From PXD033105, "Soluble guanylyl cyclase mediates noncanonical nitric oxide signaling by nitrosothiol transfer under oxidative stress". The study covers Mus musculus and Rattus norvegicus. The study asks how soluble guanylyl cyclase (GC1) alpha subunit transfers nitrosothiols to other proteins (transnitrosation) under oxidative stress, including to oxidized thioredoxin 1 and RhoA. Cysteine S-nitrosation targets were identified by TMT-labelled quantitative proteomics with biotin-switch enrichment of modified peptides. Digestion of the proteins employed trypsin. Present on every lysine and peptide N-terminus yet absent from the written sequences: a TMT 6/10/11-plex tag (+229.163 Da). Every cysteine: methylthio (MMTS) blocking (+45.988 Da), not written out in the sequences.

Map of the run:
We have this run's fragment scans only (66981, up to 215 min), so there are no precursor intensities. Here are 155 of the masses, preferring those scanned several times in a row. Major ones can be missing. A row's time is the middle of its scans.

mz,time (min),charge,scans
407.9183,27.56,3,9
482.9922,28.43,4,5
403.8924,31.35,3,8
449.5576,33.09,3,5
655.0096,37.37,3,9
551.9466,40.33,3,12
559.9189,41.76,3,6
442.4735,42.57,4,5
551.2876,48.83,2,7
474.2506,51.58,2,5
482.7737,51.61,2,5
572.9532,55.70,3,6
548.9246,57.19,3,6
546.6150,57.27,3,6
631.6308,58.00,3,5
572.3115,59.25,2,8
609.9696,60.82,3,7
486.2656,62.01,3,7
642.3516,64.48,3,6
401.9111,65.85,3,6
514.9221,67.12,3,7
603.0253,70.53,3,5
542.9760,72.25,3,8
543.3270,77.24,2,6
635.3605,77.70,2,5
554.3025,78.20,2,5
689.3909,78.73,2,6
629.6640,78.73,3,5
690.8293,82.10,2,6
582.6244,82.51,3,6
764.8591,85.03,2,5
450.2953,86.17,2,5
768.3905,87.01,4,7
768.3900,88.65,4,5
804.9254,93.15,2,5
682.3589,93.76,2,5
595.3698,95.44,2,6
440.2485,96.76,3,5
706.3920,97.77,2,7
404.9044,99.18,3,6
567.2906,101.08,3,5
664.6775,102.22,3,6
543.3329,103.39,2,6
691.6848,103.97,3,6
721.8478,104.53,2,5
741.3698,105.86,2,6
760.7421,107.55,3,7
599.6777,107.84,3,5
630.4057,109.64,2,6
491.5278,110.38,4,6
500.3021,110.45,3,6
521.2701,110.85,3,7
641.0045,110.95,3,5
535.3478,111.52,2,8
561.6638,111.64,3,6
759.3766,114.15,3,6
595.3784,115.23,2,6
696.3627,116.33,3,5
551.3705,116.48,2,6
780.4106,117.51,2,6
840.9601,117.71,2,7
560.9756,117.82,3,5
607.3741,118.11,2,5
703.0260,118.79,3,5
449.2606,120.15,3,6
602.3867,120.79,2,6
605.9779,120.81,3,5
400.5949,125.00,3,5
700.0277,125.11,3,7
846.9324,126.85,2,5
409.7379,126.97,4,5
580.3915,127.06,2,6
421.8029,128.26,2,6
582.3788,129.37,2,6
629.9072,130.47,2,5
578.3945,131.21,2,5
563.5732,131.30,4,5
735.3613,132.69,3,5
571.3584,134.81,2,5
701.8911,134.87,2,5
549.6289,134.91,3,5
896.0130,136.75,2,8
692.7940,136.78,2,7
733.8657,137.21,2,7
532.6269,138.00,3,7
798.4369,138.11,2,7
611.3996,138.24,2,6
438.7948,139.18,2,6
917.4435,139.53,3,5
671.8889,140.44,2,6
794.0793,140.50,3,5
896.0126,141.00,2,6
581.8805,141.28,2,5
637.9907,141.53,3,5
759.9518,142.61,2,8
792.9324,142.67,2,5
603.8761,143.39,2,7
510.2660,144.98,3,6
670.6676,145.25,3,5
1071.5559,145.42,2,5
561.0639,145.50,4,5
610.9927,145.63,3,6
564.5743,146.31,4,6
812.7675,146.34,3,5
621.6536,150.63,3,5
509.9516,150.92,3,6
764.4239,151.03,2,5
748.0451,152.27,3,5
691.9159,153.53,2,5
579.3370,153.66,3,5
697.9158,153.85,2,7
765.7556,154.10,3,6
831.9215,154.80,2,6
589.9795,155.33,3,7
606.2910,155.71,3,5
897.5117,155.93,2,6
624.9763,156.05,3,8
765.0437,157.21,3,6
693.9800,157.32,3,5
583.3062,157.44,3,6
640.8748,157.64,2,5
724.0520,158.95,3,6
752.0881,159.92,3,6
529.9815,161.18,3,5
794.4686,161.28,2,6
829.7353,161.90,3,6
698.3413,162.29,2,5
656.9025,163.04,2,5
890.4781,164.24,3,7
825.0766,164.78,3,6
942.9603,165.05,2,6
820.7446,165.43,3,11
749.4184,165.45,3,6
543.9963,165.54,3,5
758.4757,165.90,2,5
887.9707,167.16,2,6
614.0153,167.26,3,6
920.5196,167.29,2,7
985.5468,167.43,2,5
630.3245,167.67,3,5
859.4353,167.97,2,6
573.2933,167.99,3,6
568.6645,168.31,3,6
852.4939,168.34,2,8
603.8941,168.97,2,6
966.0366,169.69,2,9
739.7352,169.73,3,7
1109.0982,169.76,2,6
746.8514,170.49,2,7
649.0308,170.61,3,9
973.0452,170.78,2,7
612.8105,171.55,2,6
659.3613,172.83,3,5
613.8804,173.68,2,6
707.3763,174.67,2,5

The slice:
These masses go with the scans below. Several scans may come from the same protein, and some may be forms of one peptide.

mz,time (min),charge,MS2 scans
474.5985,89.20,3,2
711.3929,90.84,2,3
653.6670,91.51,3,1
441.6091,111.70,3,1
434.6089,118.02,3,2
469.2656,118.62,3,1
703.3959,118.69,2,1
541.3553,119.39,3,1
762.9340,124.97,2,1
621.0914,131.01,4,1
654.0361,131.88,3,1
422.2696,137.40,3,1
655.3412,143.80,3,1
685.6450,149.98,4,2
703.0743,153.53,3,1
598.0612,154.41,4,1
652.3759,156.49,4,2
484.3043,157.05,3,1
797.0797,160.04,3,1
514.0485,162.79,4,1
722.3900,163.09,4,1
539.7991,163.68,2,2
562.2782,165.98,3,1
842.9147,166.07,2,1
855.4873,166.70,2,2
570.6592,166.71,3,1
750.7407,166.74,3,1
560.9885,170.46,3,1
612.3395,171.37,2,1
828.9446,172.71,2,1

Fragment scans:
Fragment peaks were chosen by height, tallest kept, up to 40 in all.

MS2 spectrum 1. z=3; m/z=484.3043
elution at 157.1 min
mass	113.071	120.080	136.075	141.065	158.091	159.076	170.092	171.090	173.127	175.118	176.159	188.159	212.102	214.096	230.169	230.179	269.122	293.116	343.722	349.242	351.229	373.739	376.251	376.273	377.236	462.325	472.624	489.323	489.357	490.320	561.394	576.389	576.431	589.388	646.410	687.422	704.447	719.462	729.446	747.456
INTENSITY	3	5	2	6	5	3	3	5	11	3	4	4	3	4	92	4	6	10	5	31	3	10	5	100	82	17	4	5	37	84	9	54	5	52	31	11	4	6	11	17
Candidate peptides:
1. FLVGTQSLK (prob. 0.99)
Source protein: EARP and GARP complex-interacting protein 1 (Eipr1, Q5PPK9, Rattus norvegicus)
Fragment ions: 120.080 Imm-F; 141.065 GT-H2O internal; 159.076 GT internal; 230.169 cleaved tag; 343.722 y4-H2O^2; 349.242 a1; 376.273 y1; 377.236 b1; 462.325 a2; 489.357 y2; 490.320 b2; 561.394 a3; 576.389 y3; 589.388 b3; 646.410 b4; 687.422 y4-NH3; 704.447 y4; 719.462 a5; 729.446 b5-H2O; 747.456 b5

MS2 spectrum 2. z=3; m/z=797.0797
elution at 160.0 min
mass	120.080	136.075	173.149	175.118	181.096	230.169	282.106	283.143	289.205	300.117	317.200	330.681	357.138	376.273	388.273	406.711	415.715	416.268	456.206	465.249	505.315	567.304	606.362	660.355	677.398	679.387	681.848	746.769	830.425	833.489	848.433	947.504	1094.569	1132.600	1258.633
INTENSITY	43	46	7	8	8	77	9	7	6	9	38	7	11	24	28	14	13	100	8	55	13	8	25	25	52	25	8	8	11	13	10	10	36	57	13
Candidate peptides:
1. SVPM(+15.99)STVFYPSDGVATEK (prob. 0.99)
Source protein: Transketolase (Tkt, P50137, Rattus norvegicus)
Fragment ions: 120.080 Imm-F; 136.075 Imm-Y; 230.169 cleaved tag; 282.106 PSD-H2O internal; 289.205 a1; 300.117 PSD internal; 317.200 b1; 357.138 PSDG internal; 376.273 y1; 388.273 a2; 416.268 b2; 456.206 PSDGV internal; 505.315 y2; 606.362 y3; 660.355 b4; 677.398 y4; 830.425 b6-H2O; 833.489 y6; 848.433 b6; 947.504 b7; 1094.569 b8; 1132.600 y9

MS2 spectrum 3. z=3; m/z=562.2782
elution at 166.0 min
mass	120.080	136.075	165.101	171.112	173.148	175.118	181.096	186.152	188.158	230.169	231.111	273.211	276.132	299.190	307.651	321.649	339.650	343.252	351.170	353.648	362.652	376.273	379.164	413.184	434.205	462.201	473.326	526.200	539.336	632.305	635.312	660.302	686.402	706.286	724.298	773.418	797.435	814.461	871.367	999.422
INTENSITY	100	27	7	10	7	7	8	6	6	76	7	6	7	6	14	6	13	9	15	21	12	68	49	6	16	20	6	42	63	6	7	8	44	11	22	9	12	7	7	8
Candidate peptides:
1. CM(+15.99)PTFQFYK (prob. 0.99)
Source protein: Thioredoxin (Txn, P11232, Rattus norvegicus)
Fragment ions: 120.080 Imm-F; 136.075 Imm-Y; 230.169 cleaved tag; 276.132 FQ internal; 351.170 a1; 376.273 y1; 379.164 b1; 462.201 b2-CH4SO; 526.200 b2; 539.336 y2; 660.302 b4-CH4SO; 686.402 y3; 706.286 b4-H2O; 724.298 b4; 797.435 y4-NH3; 814.461 y4; 871.367 b5; 999.422 b6

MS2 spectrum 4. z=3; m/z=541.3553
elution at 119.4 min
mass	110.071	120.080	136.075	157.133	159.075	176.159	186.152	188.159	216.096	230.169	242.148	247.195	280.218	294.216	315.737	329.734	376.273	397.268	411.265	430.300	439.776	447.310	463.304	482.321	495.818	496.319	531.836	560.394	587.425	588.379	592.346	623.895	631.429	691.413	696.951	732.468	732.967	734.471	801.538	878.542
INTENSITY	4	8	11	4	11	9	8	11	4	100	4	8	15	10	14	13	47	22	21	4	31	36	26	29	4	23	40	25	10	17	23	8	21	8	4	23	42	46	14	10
Candidate peptides:
1. KAYGLALAK (prob. 0.99)
Source protein: Transketolase (Tkt, P50137, Rattus norvegicus)
Fragment ions: 136.075 Imm-Y; 230.169 cleaved tag; 242.148 GLA internal; 294.216 b1^2; 329.734 b2^2; 376.273 y1; 411.265 b3^2; 439.776 b4^2; 447.310 y2; 496.319 b5^2; 531.836 b6^2; 560.394 y3; 587.425 b1; 588.379 b7^2; 623.895 b8^2; 631.429 y4; 801.538 y6; 878.542 b4

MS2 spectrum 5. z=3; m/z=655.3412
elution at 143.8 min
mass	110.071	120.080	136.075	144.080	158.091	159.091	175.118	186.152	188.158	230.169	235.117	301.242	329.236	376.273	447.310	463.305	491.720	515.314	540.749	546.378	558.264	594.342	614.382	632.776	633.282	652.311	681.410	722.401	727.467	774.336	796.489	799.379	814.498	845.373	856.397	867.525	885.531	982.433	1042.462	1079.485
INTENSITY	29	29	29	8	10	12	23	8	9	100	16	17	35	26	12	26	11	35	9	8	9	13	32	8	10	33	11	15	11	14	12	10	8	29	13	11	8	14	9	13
Candidate peptides:
1. VWVISAPHASEGYYR (prob. 0.99)
Source protein: Coiled-coil domain-containing protein 80 (Ccdc80, Q6QD51, Rattus norvegicus)
Fragment ions: 110.071 Imm-H; 136.075 Imm-Y; 158.091 y1-NH3; 159.091 Imm-W; 175.118 y1; 230.169 cleaved tag; 235.117 PH internal; 301.242 a1; 329.236 b1; 491.720 y8^2; 515.314 b2; 558.264 y4; 614.382 b3; 727.467 b4; 774.336 y6; 796.489 b5-H2O; 814.498 b5; 845.373 y7; 867.525 b6-H2O; 885.531 b6; 982.433 y8; 1079.485 y9

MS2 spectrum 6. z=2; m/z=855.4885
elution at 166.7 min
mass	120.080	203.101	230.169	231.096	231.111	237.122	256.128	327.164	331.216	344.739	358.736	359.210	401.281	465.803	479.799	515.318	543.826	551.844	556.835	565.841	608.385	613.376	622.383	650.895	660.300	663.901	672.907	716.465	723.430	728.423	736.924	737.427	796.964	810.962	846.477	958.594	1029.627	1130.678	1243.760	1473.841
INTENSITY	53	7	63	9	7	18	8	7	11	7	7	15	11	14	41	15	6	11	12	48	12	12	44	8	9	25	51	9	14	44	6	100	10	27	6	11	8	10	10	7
Candidate peptides:
1. EKLEATITEFA (prob. 0.99)
Source protein: Thioredoxin (Txn, P11232, Rattus norvegicus)
Fragment ions: 120.080 Imm-F; 203.101 TE-CO internal; 230.169 cleaved tag; 231.096 TE internal; 237.122 y2; 331.216 a1; 359.210 b1; 515.318 b5^2; 556.835 b6-H2O^2; 565.841 b6^2; 613.376 b7-H2O^2; 622.383 b7^2; 663.901 b8-H2O^2; 672.907 b8^2; 716.465 b2; 728.423 b9-H2O^2; 737.427 b9^2; 810.962 b10^2; 846.477 precursor-H2O^2; 958.594 b4; 1029.627 b5; 1130.678 b6; 1243.760 b7; 1473.841 b9

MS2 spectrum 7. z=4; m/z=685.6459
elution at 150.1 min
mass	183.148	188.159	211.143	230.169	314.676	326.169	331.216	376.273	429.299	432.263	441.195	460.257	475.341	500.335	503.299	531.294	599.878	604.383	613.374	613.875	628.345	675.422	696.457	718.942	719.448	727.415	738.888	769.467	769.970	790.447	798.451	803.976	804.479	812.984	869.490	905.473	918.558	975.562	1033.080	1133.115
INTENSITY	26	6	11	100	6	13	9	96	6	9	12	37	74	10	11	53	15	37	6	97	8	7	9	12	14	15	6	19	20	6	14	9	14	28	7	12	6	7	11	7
Candidate peptides:
1. TEAPVAAKPLTSPLDDAEVK (prob. 0.99)
Source protein: Vesicle-associated membrane protein-associated protein B (Vapb, Q9Z269, Rattus norvegicus)
Fragment ions: 183.148 PL-CO internal; 211.143 PL internal; 230.169 cleaved tag; 326.169 PLD internal; 331.216 b1; 376.273 y1; 429.299 AK internal; 432.263 a2; 441.195 PLDD internal; 460.257 b2; 475.341 y2; 500.335 AAK internal; 503.299 a3; 531.294 b3; 604.383 y3; 613.875 b8^2; 628.345 b4; 675.422 y4; 696.457 PVAAK internal; 718.942 b10^2; 719.448 b10^2 iso1; 727.415 b5; 769.467 b11^2; 769.970 b11^2 iso1; 790.447 y5; 798.451 b6; 803.976 b12-H2O^2; 804.479 b12-H2O^2 iso1; 812.984 b12^2; 869.490 b7; 905.473 y6; 975.562 b15^2; 1033.080 b16^2; 1133.115 b18^2

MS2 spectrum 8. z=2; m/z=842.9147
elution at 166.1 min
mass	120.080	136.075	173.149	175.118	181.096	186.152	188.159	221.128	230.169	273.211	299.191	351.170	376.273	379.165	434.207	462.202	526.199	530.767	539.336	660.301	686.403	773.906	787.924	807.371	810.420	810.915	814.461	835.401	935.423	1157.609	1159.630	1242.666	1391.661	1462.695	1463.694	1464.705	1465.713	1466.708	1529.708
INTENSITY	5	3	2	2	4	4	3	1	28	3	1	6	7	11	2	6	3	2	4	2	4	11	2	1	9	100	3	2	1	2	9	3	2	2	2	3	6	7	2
The same neutral mass as scan 3, in a different charge state and at about the same time. Shared peaks include scan 3's b1, b2, y1, y2, y3 and y4.
Candidate peptides:
1. CM(+15.99)PTFQFYK (prob. 0.99)
Source protein: Thioredoxin (Txn, P11232, Rattus norvegicus)
Fragment ions: 120.080 Imm-F; 136.075 Imm-Y; 230.169 cleaved tag; 351.170 a1; 376.273 y1; 379.165 b1; 462.202 b2-CH4SO; 526.199 b2; 539.336 y2; 660.301 b4-CH4SO; 686.403 y3; 807.371 b5-CH4SO; 810.915 precursor-CH4SO^2; 814.461 y4; 935.423 b6-CH4SO; 1159.630 y7; 1242.666 y8-CH4SO

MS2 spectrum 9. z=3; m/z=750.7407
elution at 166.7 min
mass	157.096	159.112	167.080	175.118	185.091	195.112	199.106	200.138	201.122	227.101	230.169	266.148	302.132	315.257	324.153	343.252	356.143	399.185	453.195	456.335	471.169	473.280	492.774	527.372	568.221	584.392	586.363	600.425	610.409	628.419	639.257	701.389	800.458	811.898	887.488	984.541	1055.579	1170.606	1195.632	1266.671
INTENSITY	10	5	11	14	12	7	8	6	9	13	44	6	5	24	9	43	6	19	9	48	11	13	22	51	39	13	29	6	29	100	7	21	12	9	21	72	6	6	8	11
Candidate peptides:
1. ILATPPQ(+0.98)EDAPSVDIANIR (prob. 0.90)
Source protein: Transketolase (Tkt, P50137, Rattus norvegicus)
Fragment ions: 157.096 PS-CO internal; 167.080 PS-H2O internal; 175.118 y1; 185.091 PS internal; 195.112 PP internal; 199.106 TP internal; 227.101 PQ(+0.98) internal; 230.169 cleaved tag; 302.132 SVD internal; 315.257 a1; 324.153 PPQ(+0.98) internal; 343.252 b1; 356.143 PQ(+0.98)E internal; 399.185 PSVD internal; 453.195 PPQ(+0.98)E internal; 456.335 b2; 471.169 PQ(+0.98)ED internal; 473.280 y4; 492.774 y9^2; 527.372 b3; 568.221 PPQ(+0.98)ED internal; 586.363 y5; 600.425 a4; 610.409 b4-H2O; 628.419 b4; 639.257 PPQ(+0.98)EDA internal; 701.389 y6; 800.458 y7; 811.898 y15^2; 887.488 y8; 984.541 y9; 1055.579 y10; 1170.606 y11; 1195.632 b9; 1266.671 b10

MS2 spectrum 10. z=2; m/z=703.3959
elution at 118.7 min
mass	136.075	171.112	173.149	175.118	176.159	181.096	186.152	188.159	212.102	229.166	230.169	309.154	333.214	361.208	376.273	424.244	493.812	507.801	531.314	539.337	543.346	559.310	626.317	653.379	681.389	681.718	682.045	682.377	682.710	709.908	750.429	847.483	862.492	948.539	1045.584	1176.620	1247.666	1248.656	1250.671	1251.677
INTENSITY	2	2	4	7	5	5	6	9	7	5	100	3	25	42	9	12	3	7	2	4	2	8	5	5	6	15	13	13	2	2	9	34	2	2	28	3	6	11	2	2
Candidate peptides:
1. MPTPPNYK (prob. 0.99)
Source protein: Transketolase (Tkt, P50137, Rattus norvegicus)
Fragment ions: 136.075 Imm-Y; 212.102 PN internal; 230.169 cleaved tag; 309.154 PPN internal; 333.214 a1; 361.208 b1; 376.273 y1; 424.244 y5^2; 531.314 a3; 539.337 y2; 559.310 b3; 653.379 y3; 750.429 y4; 847.483 y5; 948.539 y6; 1045.584 y7

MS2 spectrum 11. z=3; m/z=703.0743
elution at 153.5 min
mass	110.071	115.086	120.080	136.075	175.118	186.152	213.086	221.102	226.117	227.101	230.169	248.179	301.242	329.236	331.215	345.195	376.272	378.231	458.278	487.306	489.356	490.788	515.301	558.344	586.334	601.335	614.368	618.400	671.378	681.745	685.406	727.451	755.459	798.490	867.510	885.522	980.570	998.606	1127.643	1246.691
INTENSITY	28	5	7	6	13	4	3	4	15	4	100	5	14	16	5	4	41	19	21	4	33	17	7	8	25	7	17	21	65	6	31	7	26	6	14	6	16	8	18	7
Candidate peptides:
1. VEQVLSLEPQHELK (prob. 0.99)
Source protein: Vesicle-associated membrane protein-associated protein B (Vapb, Q9Z269, Rattus norvegicus)
Fragment ions: 110.071 Imm-H; 226.117 PQ internal; 227.101 EP internal; 230.169 cleaved tag; 301.242 a1; 329.236 b1; 376.272 y1; 378.231 y4^2; 458.278 b2; 489.356 y2; 490.788 y6^2; 558.344 a3; 586.334 b3; 618.400 y3; 685.406 b4; 755.459 y4; 798.490 b5; 867.510 b6-H2O; 885.522 b6; 980.570 y6; 998.606 b7; 1127.643 b8

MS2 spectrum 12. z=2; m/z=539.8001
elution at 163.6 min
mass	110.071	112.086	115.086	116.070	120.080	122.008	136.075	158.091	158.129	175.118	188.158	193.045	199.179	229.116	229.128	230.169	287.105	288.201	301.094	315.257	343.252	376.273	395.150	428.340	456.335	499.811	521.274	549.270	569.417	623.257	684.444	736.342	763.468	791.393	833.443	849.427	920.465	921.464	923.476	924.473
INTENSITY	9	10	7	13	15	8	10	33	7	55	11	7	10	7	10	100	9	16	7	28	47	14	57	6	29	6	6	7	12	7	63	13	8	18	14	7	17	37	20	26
Candidate peptides:
1. LILDCAR (prob. 0.98)
Source protein: Transketolase (Tkt, P50137, Rattus norvegicus) (or a close relative)
Fragment ions: 112.086 Imm-R-NH3; 158.091 y1-NH3; 175.118 y1; 229.116 LD internal; 229.128 y2-NH3; 230.169 cleaved tag; 315.257 a1; 343.252 b1; 395.150 y3; 428.340 a2; 456.335 b2; 569.417 b3; 623.257 y5; 684.444 b4; 736.342 y6; 833.443 b5

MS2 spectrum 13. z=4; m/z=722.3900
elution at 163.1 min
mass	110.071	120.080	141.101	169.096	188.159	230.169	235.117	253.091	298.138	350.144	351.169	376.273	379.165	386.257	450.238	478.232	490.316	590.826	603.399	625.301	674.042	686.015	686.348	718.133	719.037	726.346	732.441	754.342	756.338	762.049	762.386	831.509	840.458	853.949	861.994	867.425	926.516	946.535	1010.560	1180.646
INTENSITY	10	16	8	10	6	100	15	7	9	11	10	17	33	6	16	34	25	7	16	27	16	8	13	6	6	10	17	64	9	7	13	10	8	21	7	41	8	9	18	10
Candidate peptides:
1. CVFELPAENAKPHDVEINK (prob. 0.99)
Source protein: Vesicle-associated membrane protein-associated protein B (Vapb, Q9Z269, Rattus norvegicus)
Fragment ions: 110.071 Imm-H; 120.080 Imm-F; 141.101 PA-CO internal; 169.096 PA internal; 230.169 cleaved tag; 235.117 PH internal; 253.091 HD internal; 298.138 PAE internal; 350.144 PHD internal; 351.169 a1; 376.273 y1; 379.165 b1; 450.238 a2; 478.232 b2; 490.316 y2; 590.826 y8^2; 603.399 y3; 625.301 b3; 674.042 y14^3; 686.015 b14^3; 686.348 b14^3 iso1; 718.133 precursor-NH3^4; 719.037 b15^3; 726.346 a4; 732.441 y4; 754.342 b4; 762.049 b16^3; 762.386 b16^3 iso1; 831.509 y5; 853.949 b11^2; 861.994 y11^2; 867.425 b5; 926.516 y12^2; 946.535 y6; 1010.560 y14^2; 1180.646 y8

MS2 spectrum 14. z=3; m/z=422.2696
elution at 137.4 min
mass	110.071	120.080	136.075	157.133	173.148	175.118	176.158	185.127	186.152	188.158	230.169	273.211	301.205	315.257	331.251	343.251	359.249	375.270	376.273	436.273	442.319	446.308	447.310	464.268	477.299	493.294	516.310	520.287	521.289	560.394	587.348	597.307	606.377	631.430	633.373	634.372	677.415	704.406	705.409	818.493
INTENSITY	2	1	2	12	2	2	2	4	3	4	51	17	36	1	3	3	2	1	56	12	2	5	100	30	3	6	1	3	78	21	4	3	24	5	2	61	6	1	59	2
Against scan 4, this peptide measures about 357.26 Da lighter. Shared peaks include that scan's y1, y2, y3 and y4. Moved by the same mass: scan 4's b4 to 521.289 (b3 here).
Candidate peptides:
1. AYGLALAK (prob. 0.99)
Source protein: Transketolase (Tkt, P50137, Rattus norvegicus) (or a close relative)
Fragment ions: 136.075 Imm-Y; 157.133 LA-CO internal; 185.127 LA internal; 230.169 cleaved tag; 273.211 a1; 301.205 b1; 359.249 y1-NH3; 376.273 y1; 436.273 a2; 447.310 y2; 464.268 b2; 493.294 a3; 521.289 b3; 560.394 y3; 606.377 a4; 631.430 y4; 634.372 b4; 677.415 a5; 705.409 b5; 818.493 b6

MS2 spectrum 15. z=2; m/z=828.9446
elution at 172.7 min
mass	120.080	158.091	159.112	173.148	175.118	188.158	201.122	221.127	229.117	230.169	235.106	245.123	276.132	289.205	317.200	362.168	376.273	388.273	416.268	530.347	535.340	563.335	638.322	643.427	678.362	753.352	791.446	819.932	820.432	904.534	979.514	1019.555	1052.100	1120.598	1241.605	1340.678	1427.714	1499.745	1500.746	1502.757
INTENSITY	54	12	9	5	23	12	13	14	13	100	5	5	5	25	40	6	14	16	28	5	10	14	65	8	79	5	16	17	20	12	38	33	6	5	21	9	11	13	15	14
Candidate peptides:
1. SVFDLIDTFQSR (prob. 0.90)
Source protein: Coiled-coil domain-containing protein 80 (Ccdc80, Q6QD51, Rattus norvegicus)
Fragment ions: 120.080 Imm-F; 158.091 y1-NH3; 175.118 y1; 201.122 DL-CO internal; 229.117 DL internal; 230.169 cleaved tag; 245.123 y2-NH3; 276.132 FQ internal; 289.205 a1; 317.200 b1; 362.168 VFD internal; 388.273 a2; 416.268 b2; 535.340 a3; 563.335 b3; 638.322 y5; 678.362 b4; 753.352 y6; 791.446 b5; 819.932 precursor-H2O^2; 820.432 precursor-NH3^2; 904.534 b6; 979.514 y8; 1019.555 b7; 1120.598 b8; 1241.605 y10; 1340.678 y11

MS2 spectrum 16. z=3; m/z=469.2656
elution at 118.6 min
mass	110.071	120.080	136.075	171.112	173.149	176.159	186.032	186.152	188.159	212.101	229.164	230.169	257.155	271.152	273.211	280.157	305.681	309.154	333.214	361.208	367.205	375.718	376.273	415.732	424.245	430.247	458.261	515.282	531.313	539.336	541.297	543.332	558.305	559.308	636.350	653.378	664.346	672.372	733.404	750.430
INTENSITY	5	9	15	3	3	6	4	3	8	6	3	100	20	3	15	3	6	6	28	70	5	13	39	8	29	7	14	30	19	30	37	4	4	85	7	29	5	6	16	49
The same neutral mass as scan 10, in a different charge state and at about the same time. Shared peaks include that scan's b1, b3, y1, y2, y3, y4 and y5^2.
Candidate peptides:
1. MPTPPNYK (prob. 0.99)
Source protein: Transketolase (Tkt, P50137, Rattus norvegicus)
Fragment ions: 136.075 Imm-Y; 212.101 PN internal; 230.169 cleaved tag; 309.154 PPN internal; 333.214 a1; 361.208 b1; 367.205 y4-NH3^2; 375.718 y4^2; 376.273 y1; 415.732 y5-NH3^2; 424.245 y5^2; 458.261 b2; 531.313 a3; 539.336 y2; 541.297 b3-H2O; 559.308 b3; 636.350 y3-NH3; 653.378 y3; 733.404 y4-NH3; 750.430 y4

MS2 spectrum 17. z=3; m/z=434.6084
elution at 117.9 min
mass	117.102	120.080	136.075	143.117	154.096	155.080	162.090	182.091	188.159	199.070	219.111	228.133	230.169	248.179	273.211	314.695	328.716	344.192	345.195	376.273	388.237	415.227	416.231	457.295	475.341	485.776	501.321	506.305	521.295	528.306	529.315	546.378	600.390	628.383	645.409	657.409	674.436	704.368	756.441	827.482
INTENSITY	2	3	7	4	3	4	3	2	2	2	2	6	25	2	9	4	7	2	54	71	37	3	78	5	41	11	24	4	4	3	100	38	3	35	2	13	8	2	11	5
Candidate peptides:
1. DAIVQAVK (prob. 0.99)
Source protein: Transketolase (Tkt, P50137, Rattus norvegicus)
Fragment ions: 228.133 VQ internal; 230.169 cleaved tag; 345.195 b1; 376.273 y1; 388.237 a2; 416.231 b2; 475.341 y2; 501.321 a3; 529.315 b3; 546.378 y3; 600.390 a4; 628.383 b4; 657.409 y4-NH3; 674.436 y4; 756.441 b5; 827.482 b6

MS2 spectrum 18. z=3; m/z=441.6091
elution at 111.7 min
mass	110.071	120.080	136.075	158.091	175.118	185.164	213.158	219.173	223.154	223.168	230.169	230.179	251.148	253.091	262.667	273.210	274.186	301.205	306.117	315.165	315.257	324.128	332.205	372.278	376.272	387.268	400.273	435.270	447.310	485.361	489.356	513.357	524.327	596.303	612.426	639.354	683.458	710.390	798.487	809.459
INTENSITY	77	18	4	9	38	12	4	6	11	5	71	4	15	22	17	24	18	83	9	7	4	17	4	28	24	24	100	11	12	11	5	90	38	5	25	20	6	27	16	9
Candidate peptides:
1. AVLVADHLVR selected as M+1 (prob. 0.99)
Source protein: DALR anticodon-binding domain-containing protein 3 (Dalrd3, Q641Y9, Rattus norvegicus)
Fragment ions: 110.071 Imm-H; 158.091 y1-NH3; 175.118 y1; 185.164 VL-CO internal; 213.158 VL internal; 223.154 HL-CO internal; 230.169 cleaved tag; 251.148 HL internal; 253.091 DH internal; 262.667 y4^2; 273.210 a1; 274.186 y2; 301.205 b1; 324.128 ADH internal; 372.278 a2; 387.268 y3; 400.273 b2; 435.270 precursor-H2O^3; 485.361 a3; 513.357 b3; 524.327 y4; 612.426 b4; 639.354 y5; 683.458 b5; 710.390 y6; 798.487 b6; 809.459 y7

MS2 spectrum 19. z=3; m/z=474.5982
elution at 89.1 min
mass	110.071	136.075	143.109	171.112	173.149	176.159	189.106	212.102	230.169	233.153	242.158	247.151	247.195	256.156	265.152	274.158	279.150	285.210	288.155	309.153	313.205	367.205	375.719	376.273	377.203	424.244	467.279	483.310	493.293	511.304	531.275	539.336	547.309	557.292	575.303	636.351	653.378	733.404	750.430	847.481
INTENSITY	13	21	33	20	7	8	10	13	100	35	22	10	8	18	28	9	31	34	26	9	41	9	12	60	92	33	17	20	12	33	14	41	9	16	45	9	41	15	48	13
Compared with scan 10, this peptide measures about 16.00 Da heavier. The peaks in common include that scan's y1, y2, y3, y4, y5 and y5^2. Shifted by that mass: scan 10's b1 to 377.203, b3 to 575.303.
Candidate peptides:
1. M(+15.99)PTPPNYK (prob. 0.99)
Source protein: Transketolase (Tkt, P50137, Rattus norvegicus)
Fragment ions: 136.075 Imm-Y; 212.102 PN internal; 230.169 cleaved tag; 309.153 PPN internal; 367.205 y4-NH3^2; 375.719 y4^2; 376.273 y1; 377.203 b1; 424.244 y5^2; 511.304 b3-CH4SO; 539.336 y2; 547.309 a3; 557.292 b3-H2O; 575.303 b3; 636.351 y3-NH3; 653.378 y3; 733.404 y4-NH3; 750.430 y4; 847.481 y5

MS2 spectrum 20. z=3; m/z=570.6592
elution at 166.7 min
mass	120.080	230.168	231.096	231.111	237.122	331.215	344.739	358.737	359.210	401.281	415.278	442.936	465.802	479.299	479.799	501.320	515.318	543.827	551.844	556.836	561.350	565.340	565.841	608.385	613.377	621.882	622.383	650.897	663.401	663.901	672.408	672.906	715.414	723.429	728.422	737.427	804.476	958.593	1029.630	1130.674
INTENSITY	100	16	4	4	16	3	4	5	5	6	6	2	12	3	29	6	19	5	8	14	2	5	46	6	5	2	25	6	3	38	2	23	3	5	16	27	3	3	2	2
The same neutral mass as scan 6, at another charge and at about the same time. Recurring here: that scan's b5, b5^2, b6, b6^2, b7^2, b8^2, b9^2 and y2.
Candidate peptides:
1. EKLEATITEFA (prob. 0.99)
Source protein: Thioredoxin (Txn, P11232, Rattus norvegicus)
Fragment ions: 120.080 Imm-F; 230.168 cleaved tag; 231.096 TE internal; 237.122 y2; 331.215 a1; 358.737 b2^2; 359.210 b1; 415.278 b3^2; 479.799 b4^2; 515.318 b5^2; 556.836 b6-H2O^2; 565.841 b6^2; 613.377 b7-H2O^2; 622.383 b7^2; 663.901 b8-H2O^2; 672.906 b8^2; 728.422 b9-H2O^2; 737.427 b9^2; 958.593 b4; 1029.630 b5; 1130.674 b6

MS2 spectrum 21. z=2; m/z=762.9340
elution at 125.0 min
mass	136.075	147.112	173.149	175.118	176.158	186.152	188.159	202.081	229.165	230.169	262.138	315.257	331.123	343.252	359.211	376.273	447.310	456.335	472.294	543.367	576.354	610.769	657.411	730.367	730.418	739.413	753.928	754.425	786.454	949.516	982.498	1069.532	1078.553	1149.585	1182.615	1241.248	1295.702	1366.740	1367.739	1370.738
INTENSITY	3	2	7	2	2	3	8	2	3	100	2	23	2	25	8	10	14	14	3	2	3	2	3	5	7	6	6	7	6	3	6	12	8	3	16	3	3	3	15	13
Candidate peptides:
1. ILSNEYEAK (prob. 0.99)
Source protein: Coiled-coil domain-containing protein 80 (Ccdc80, Q6QD51, Rattus norvegicus)
Fragment ions: 136.075 Imm-Y; 202.081 SN internal; 230.169 cleaved tag; 315.257 a1; 331.123 SNE internal; 343.252 b1; 376.273 y1; 447.310 y2; 456.335 b2; 543.367 b3; 576.354 y3; 657.411 b4; 739.413 y4; 753.928 precursor-H2O^2; 754.425 precursor-NH3^2; 786.454 b5; 949.516 b6; 982.498 y6; 1069.532 y7; 1078.553 b7; 1149.585 b8; 1182.615 y8

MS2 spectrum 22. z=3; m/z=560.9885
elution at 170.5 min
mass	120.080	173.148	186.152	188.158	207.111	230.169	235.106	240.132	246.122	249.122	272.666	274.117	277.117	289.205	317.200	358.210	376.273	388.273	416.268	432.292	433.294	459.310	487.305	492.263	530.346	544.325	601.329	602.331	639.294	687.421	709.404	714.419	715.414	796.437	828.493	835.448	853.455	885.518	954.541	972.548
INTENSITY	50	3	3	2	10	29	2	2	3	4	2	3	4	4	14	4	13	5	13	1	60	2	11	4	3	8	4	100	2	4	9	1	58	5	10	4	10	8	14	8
Candidate peptides:
1. SVADLLGSFEGK (prob. 0.99)
Source protein: Coiled-coil domain-containing protein 80 (Ccdc80, Q6QD51, Rattus norvegicus)
Fragment ions: 120.080 Imm-F; 207.111 SF-CO internal; 230.169 cleaved tag; 235.106 SF internal; 249.122 FE-CO internal; 272.666 y3-H2O^2; 277.117 FE internal; 289.205 a1; 317.200 b1; 376.273 y1; 388.273 a2; 416.268 b2; 433.294 y2; 459.310 a3; 487.305 b3; 544.325 y3-H2O; 602.331 b4; 687.421 a5; 709.404 y4; 715.414 b5; 796.437 y5; 828.493 b6; 835.448 y6-H2O; 853.455 y6; 885.518 b7; 954.541 b8-H2O; 972.548 b8

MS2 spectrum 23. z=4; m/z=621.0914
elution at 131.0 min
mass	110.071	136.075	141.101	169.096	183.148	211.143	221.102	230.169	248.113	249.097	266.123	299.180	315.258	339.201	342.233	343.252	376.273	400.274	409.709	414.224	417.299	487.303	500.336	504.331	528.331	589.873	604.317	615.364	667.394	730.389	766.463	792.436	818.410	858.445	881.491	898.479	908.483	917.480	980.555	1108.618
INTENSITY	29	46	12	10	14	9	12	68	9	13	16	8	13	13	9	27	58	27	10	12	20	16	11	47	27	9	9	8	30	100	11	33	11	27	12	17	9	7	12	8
Candidate peptides:
1. LGQSDPAPLQHQVDVYQK (prob. 0.99)
Source protein: Transketolase (Tkt, P50137, Rattus norvegicus)
Fragment ions: 110.071 Imm-H; 136.075 Imm-Y; 141.101 PA-CO internal; 169.096 PA internal; 183.148 PL-CO internal; 211.143 PL internal; 230.169 cleaved tag; 266.123 QH internal; 315.258 a1; 339.201 PLQ internal; 343.252 b1; 376.273 y1; 400.274 b2; 487.303 y2-NH3; 500.336 a3; 504.331 y2; 528.331 b3; 604.317 PLQHQ internal; 615.364 b4; 667.394 y3; 730.389 b5; 766.463 y4; 792.436 y11^2; 858.445 b14^2; 881.491 y5; 898.479 b7; 980.555 y6; 1108.618 b9

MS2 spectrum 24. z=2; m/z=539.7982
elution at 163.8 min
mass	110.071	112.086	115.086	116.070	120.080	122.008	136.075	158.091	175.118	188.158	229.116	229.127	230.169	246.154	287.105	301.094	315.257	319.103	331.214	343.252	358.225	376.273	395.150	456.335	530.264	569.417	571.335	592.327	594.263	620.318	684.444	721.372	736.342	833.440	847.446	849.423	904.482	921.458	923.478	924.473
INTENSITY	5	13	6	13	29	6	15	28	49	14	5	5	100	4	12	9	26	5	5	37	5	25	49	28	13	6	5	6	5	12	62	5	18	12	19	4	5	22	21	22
The same precursor as scan 12 and at about the same time. The peaks in common include scan 12's b1, b2, b3, b4, b5, y1, y3 and y6.
Candidate peptides:
1. LILDCAR (prob. 0.98)
Source protein: Transketolase (Tkt, P50137, Rattus norvegicus) (or a close relative)
Fragment ions: 112.086 Imm-R-NH3; 158.091 y1-NH3; 175.118 y1; 229.116 LD internal; 229.127 y2-NH3; 230.169 cleaved tag; 246.154 y2; 315.257 a1; 343.252 b1; 395.150 y3; 456.335 b2; 569.417 b3; 684.444 b4; 736.342 y6; 833.440 b5; 904.482 b6

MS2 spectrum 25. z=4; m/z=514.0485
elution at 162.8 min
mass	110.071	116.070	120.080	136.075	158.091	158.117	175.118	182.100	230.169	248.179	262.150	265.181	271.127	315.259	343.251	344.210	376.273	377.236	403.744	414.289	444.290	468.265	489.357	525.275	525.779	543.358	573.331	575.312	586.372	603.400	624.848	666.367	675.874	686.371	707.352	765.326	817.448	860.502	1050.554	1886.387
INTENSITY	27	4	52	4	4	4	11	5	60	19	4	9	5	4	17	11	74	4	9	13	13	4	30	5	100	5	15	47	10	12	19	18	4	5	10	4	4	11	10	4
Candidate peptides:
1. FRGPFTDVVTTNLK (prob. 0.99)
Source protein: Vesicle-associated membrane protein-associated protein B (Vapb, Q9Z269, Rattus norvegicus)
Fragment ions: 120.080 Imm-F; 230.169 cleaved tag; 344.210 b4^2; 376.273 y1; 377.236 b1; 468.265 b6^2; 489.357 y2; 525.779 b7^2; 573.331 b3-NH3; 575.312 b8^2; 586.372 y3-NH3; 603.400 y3; 624.848 b9^2; 666.367 b10-H2O^2; 817.448 b5-NH3; 1050.554 b7

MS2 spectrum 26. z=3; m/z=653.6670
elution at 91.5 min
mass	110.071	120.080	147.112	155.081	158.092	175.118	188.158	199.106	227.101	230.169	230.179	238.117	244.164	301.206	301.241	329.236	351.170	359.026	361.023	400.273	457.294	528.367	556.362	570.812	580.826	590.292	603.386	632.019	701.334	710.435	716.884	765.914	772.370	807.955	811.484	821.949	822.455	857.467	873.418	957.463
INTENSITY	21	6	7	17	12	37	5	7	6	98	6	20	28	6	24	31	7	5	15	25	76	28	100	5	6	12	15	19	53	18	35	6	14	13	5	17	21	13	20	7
Candidate peptides:
1. VAGVPGTQM(+15.99)TAPEYHR (prob. 0.99)
Source protein: DALR anticodon-binding domain-containing protein 3 (Dalrd3, Q641Y9, Rattus norvegicus)
Fragment ions: 110.071 Imm-H; 155.081 PG internal; 158.092 y1-NH3; 175.118 y1; 199.106 PE-CO internal; 227.101 PE internal; 230.169 cleaved tag; 301.241 a1; 329.236 b1; 351.170 y5^2; 400.273 b2; 457.294 b3; 528.367 a4; 556.362 b4; 701.334 y5; 710.435 b6; 772.370 y6; 811.484 b7; 873.418 y7

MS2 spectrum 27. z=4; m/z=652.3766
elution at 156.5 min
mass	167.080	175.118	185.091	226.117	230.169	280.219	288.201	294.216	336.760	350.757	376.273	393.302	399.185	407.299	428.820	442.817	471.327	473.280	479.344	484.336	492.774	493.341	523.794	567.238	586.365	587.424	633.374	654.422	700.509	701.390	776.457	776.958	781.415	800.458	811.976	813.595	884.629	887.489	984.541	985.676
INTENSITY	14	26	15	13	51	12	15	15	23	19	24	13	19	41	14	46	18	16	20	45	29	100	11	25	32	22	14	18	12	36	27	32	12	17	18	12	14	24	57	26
Compared with scan 9, this peptide measures about 356.28 Da heavier. Shared peaks include scan 9's y1, y4, y5, y6, y7, y8, y9 and y9^2.
Candidate peptides:
1. KILATPPQEDAPSVDIANIR (prob. 0.99)
Source protein: Transketolase (Tkt, P50137, Rattus norvegicus)
Fragment ions: 167.080 PS-H2O internal; 175.118 y1; 185.091 PS internal; 226.117 PQ internal; 230.169 cleaved tag; 288.201 y2; 294.216 b1^2; 350.757 b2^2; 399.185 PSVD internal; 407.299 b3^2; 442.817 b4^2; 473.280 y4; 484.336 b5-H2O^2; 492.774 y9^2; 493.341 b5^2; 567.238 PPQED internal; 586.365 y5; 587.424 b1; 654.422 b8^2; 700.509 b2; 701.390 y6; 776.457 b10^2; 776.958 b10^2 iso1; 800.458 y7; 811.976 b11^2; 813.595 b3; 884.629 b4; 887.489 y8; 984.541 y9; 985.676 b5

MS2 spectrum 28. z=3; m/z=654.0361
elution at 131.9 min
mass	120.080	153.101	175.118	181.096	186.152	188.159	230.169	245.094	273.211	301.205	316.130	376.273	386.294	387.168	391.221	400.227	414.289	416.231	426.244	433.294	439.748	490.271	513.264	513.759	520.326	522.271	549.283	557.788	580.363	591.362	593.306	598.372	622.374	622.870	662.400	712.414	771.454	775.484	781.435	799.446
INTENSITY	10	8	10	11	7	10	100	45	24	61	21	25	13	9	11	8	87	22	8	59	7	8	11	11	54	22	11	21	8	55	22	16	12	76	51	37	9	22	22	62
Candidate peptides:
1. ALPSNSPM(+15.99)AALAASGK (prob. 0.99)
Source protein: Vesicle-associated membrane protein-associated protein B (Vapb, Q9Z269, Rattus norvegicus)
Fragment ions: 230.169 cleaved tag; 245.094 PM(+15.99) internal; 273.211 a1; 301.205 b1; 316.130 PM(+15.99)A internal; 376.273 y1; 386.294 a2; 387.168 PM(+15.99)AA internal; 414.289 b2; 433.294 y2; 520.326 y3; 580.363 b4-H2O; 591.362 y4; 598.372 b4; 662.400 y5; 712.414 b5; 771.454 a6; 775.484 y6; 781.435 b6-H2O; 799.446 b6

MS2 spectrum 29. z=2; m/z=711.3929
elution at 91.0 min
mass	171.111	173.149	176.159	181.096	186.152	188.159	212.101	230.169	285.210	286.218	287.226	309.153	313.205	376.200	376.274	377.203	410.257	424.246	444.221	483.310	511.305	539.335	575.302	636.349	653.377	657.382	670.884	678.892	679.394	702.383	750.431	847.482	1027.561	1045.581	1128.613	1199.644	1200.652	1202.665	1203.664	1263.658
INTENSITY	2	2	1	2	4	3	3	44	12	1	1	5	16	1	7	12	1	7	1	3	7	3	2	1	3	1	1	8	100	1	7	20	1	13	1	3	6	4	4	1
The same neutral mass as scan 19, in a different charge state, but 2 min later. Recurring here: that scan's b1, b3, y1, y2, y3, y4, y5 and y5^2.
Candidate peptides:
1. M(+15.99)PTPPNYK (prob. 0.99)
Source protein: Transketolase (Tkt, P50137, Rattus norvegicus)
Fragment ions: 230.169 cleaved tag; 309.153 PPN internal; 376.274 y1; 377.203 b1; 410.257 b2-CH4SO; 424.246 y5^2; 511.305 b3-CH4SO; 539.335 y2; 575.302 b3; 636.349 y3-NH3; 653.377 y3; 679.394 precursor-CH4SO^2; 702.383 precursor-H2O^2; 750.431 y4; 847.482 y5; 1045.581 y7

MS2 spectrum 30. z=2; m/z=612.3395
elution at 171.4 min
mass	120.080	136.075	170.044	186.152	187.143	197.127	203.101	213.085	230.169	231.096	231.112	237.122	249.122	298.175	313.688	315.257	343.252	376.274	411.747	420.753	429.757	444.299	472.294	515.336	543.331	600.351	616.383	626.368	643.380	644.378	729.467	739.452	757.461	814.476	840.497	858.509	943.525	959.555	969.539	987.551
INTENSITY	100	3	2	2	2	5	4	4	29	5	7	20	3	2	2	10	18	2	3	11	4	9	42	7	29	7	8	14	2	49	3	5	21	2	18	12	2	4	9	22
Relative to scan 20, this peptide measures about 486.29 Da lighter. Recurring here: scan 20's y2. Moved by the same mass: that scan's b4 to 472.294 (b2 here), b5 to 543.331 (b3 here), b6 to 644.378 (b4 here).
Candidate peptides:
1. LEATITEFA (prob. 0.99)
Source protein: Thioredoxin (Txn, P11232, Rattus norvegicus)
Fragment ions: 120.080 Imm-F; 203.101 TE-CO internal; 213.085 TE-H2O internal; 230.169 cleaved tag; 231.096 TE internal; 237.122 y2; 315.257 a1; 343.252 b1; 444.299 a2; 472.294 b2; 515.336 a3; 543.331 b3; 616.383 a4; 626.368 b4-H2O; 644.378 b4; 729.467 a5; 739.452 b5-H2O; 757.461 b5; 840.497 b6-H2O; 858.509 b6; 959.555 a7; 969.539 b7-H2O; 987.551 b7

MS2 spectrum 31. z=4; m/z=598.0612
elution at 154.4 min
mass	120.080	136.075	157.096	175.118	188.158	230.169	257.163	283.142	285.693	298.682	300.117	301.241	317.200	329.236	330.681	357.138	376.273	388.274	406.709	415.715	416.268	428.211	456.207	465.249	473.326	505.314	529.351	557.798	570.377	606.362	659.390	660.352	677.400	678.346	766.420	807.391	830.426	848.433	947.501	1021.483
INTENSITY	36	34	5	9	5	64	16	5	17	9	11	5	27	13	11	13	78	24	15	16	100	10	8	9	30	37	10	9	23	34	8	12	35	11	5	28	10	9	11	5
Same neutral mass as scan 2, in a different charge state, but 6 min earlier. Shared peaks include that scan's b2, b4, b6, b7, y1, y2, y3 and y4.
Candidate peptides:
1. SVPM(+15.99)STVFYPSDGVATEK (prob. 0.99)
Source protein: Transketolase (Tkt, P50137, Rattus norvegicus)
Fragment ions: 120.080 Imm-F; 136.075 Imm-Y; 157.096 GV internal; 230.169 cleaved tag; 300.117 PSD internal; 317.200 b1; 357.138 PSDG internal; 376.273 y1; 388.274 a2; 416.268 b2; 456.207 PSDGV internal; 505.314 y2; 557.798 y9-H2O^2; 606.362 y3; 659.390 y4-H2O; 660.352 b4; 677.400 y4; 830.426 b6-H2O; 848.433 b6; 947.501 b7

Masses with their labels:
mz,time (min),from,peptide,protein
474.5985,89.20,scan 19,M(+15.99)PTPPNYK,Tkt
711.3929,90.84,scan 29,M(+15.99)PTPPNYK,Tkt
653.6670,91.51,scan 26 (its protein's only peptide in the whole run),VAGVPGTQM(+15.99)TAPEYHR,Dalrd3 (rests on one peptide)
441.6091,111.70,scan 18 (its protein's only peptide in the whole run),AVLVADHLVR selected as M+1,Dalrd3 (rests on one peptide)
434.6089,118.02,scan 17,DAIVQAVK,Tkt
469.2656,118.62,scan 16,MPTPPNYK,Tkt
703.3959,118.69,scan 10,MPTPPNYK,Tkt
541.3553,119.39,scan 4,KAYGLALAK,Tkt
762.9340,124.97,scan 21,ILSNEYEAK,Ccdc80
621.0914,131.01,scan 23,LGQSDPAPLQHQVDVYQK,Tkt
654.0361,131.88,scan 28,ALPSNSPM(+15.99)AALAASGK,Vapb
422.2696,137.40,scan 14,AYGLALAK,Tkt (or a close relative)
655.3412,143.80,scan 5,VWVISAPHASEGYYR,Ccdc80
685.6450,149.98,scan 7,TEAPVAAKPLTSPLDDAEVK,Vapb
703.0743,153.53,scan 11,VEQVLSLEPQHELK,Vapb
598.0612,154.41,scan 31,SVPM(+15.99)STVFYPSDGVATEK,Tkt
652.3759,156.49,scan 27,KILATPPQEDAPSVDIANIR,Tkt
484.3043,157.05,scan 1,FLVGTQSLK,Eipr1
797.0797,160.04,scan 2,SVPM(+15.99)STVFYPSDGVATEK,Tkt
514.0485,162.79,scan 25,FRGPFTDVVTTNLK,Vapb
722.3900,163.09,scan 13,CVFELPAENAKPHDVEINK,Vapb
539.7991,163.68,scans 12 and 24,LILDCAR,Tkt (or a close relative)
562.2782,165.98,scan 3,CM(+15.99)PTFQFYK,Txn
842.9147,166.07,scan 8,CM(+15.99)PTFQFYK,Txn
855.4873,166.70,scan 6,EKLEATITEFA,Txn
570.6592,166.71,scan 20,EKLEATITEFA,Txn
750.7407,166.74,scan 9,ILATPPQ(+0.98)EDAPSVDIANIR,Tkt
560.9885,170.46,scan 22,SVADLLGSFEGK,Ccdc80
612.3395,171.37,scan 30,LEATITEFA,Txn
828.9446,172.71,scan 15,SVFDLIDTFQSR,Ccdc80

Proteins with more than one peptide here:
- Scans 2, 4, 9, 10, 12, 14, 16, 17, 19, 23, 24, 27, 29 and 31: 9 peptides of Transketolase (Tkt, P50137, Rattus norvegicus). These scans cover residues 187-204, 283-310, 319-327, 439-456, 544-550 and 610-617 of its 623 residues. 2 of the peptides could also come from a close relative.
- Scans 3, 6, 8, 20 and 30: 3 peptides of Thioredoxin (Txn, P11232, Rattus norvegicus). These scans cover residues 73-81 and 95-105 of its 105 residues.
- Scans 5, 15, 21 and 22: 4 peptides of Coiled-coil domain-containing protein 80 (Ccdc80, Q6QD51, Rattus norvegicus). These scans cover residues 151-165, 500-508, 610-621 and 734-745 of its 949 residues.
- Scans 7, 11, 13, 25 and 28: 5 peptides of Vesicle-associated membrane protein-associated protein B (Vapb, Q9Z269, Rattus norvegicus). These scans cover residues 4-31, 121-139, 148-167 and 201-216 of its 243 residues.
- Scans 18 and 26: 2 peptides of DALR anticodon-binding domain-containing protein 3 (Dalrd3, Q641Y9, Rattus norvegicus). These scans cover residues 139-148 and 317-332 of its 538 residues.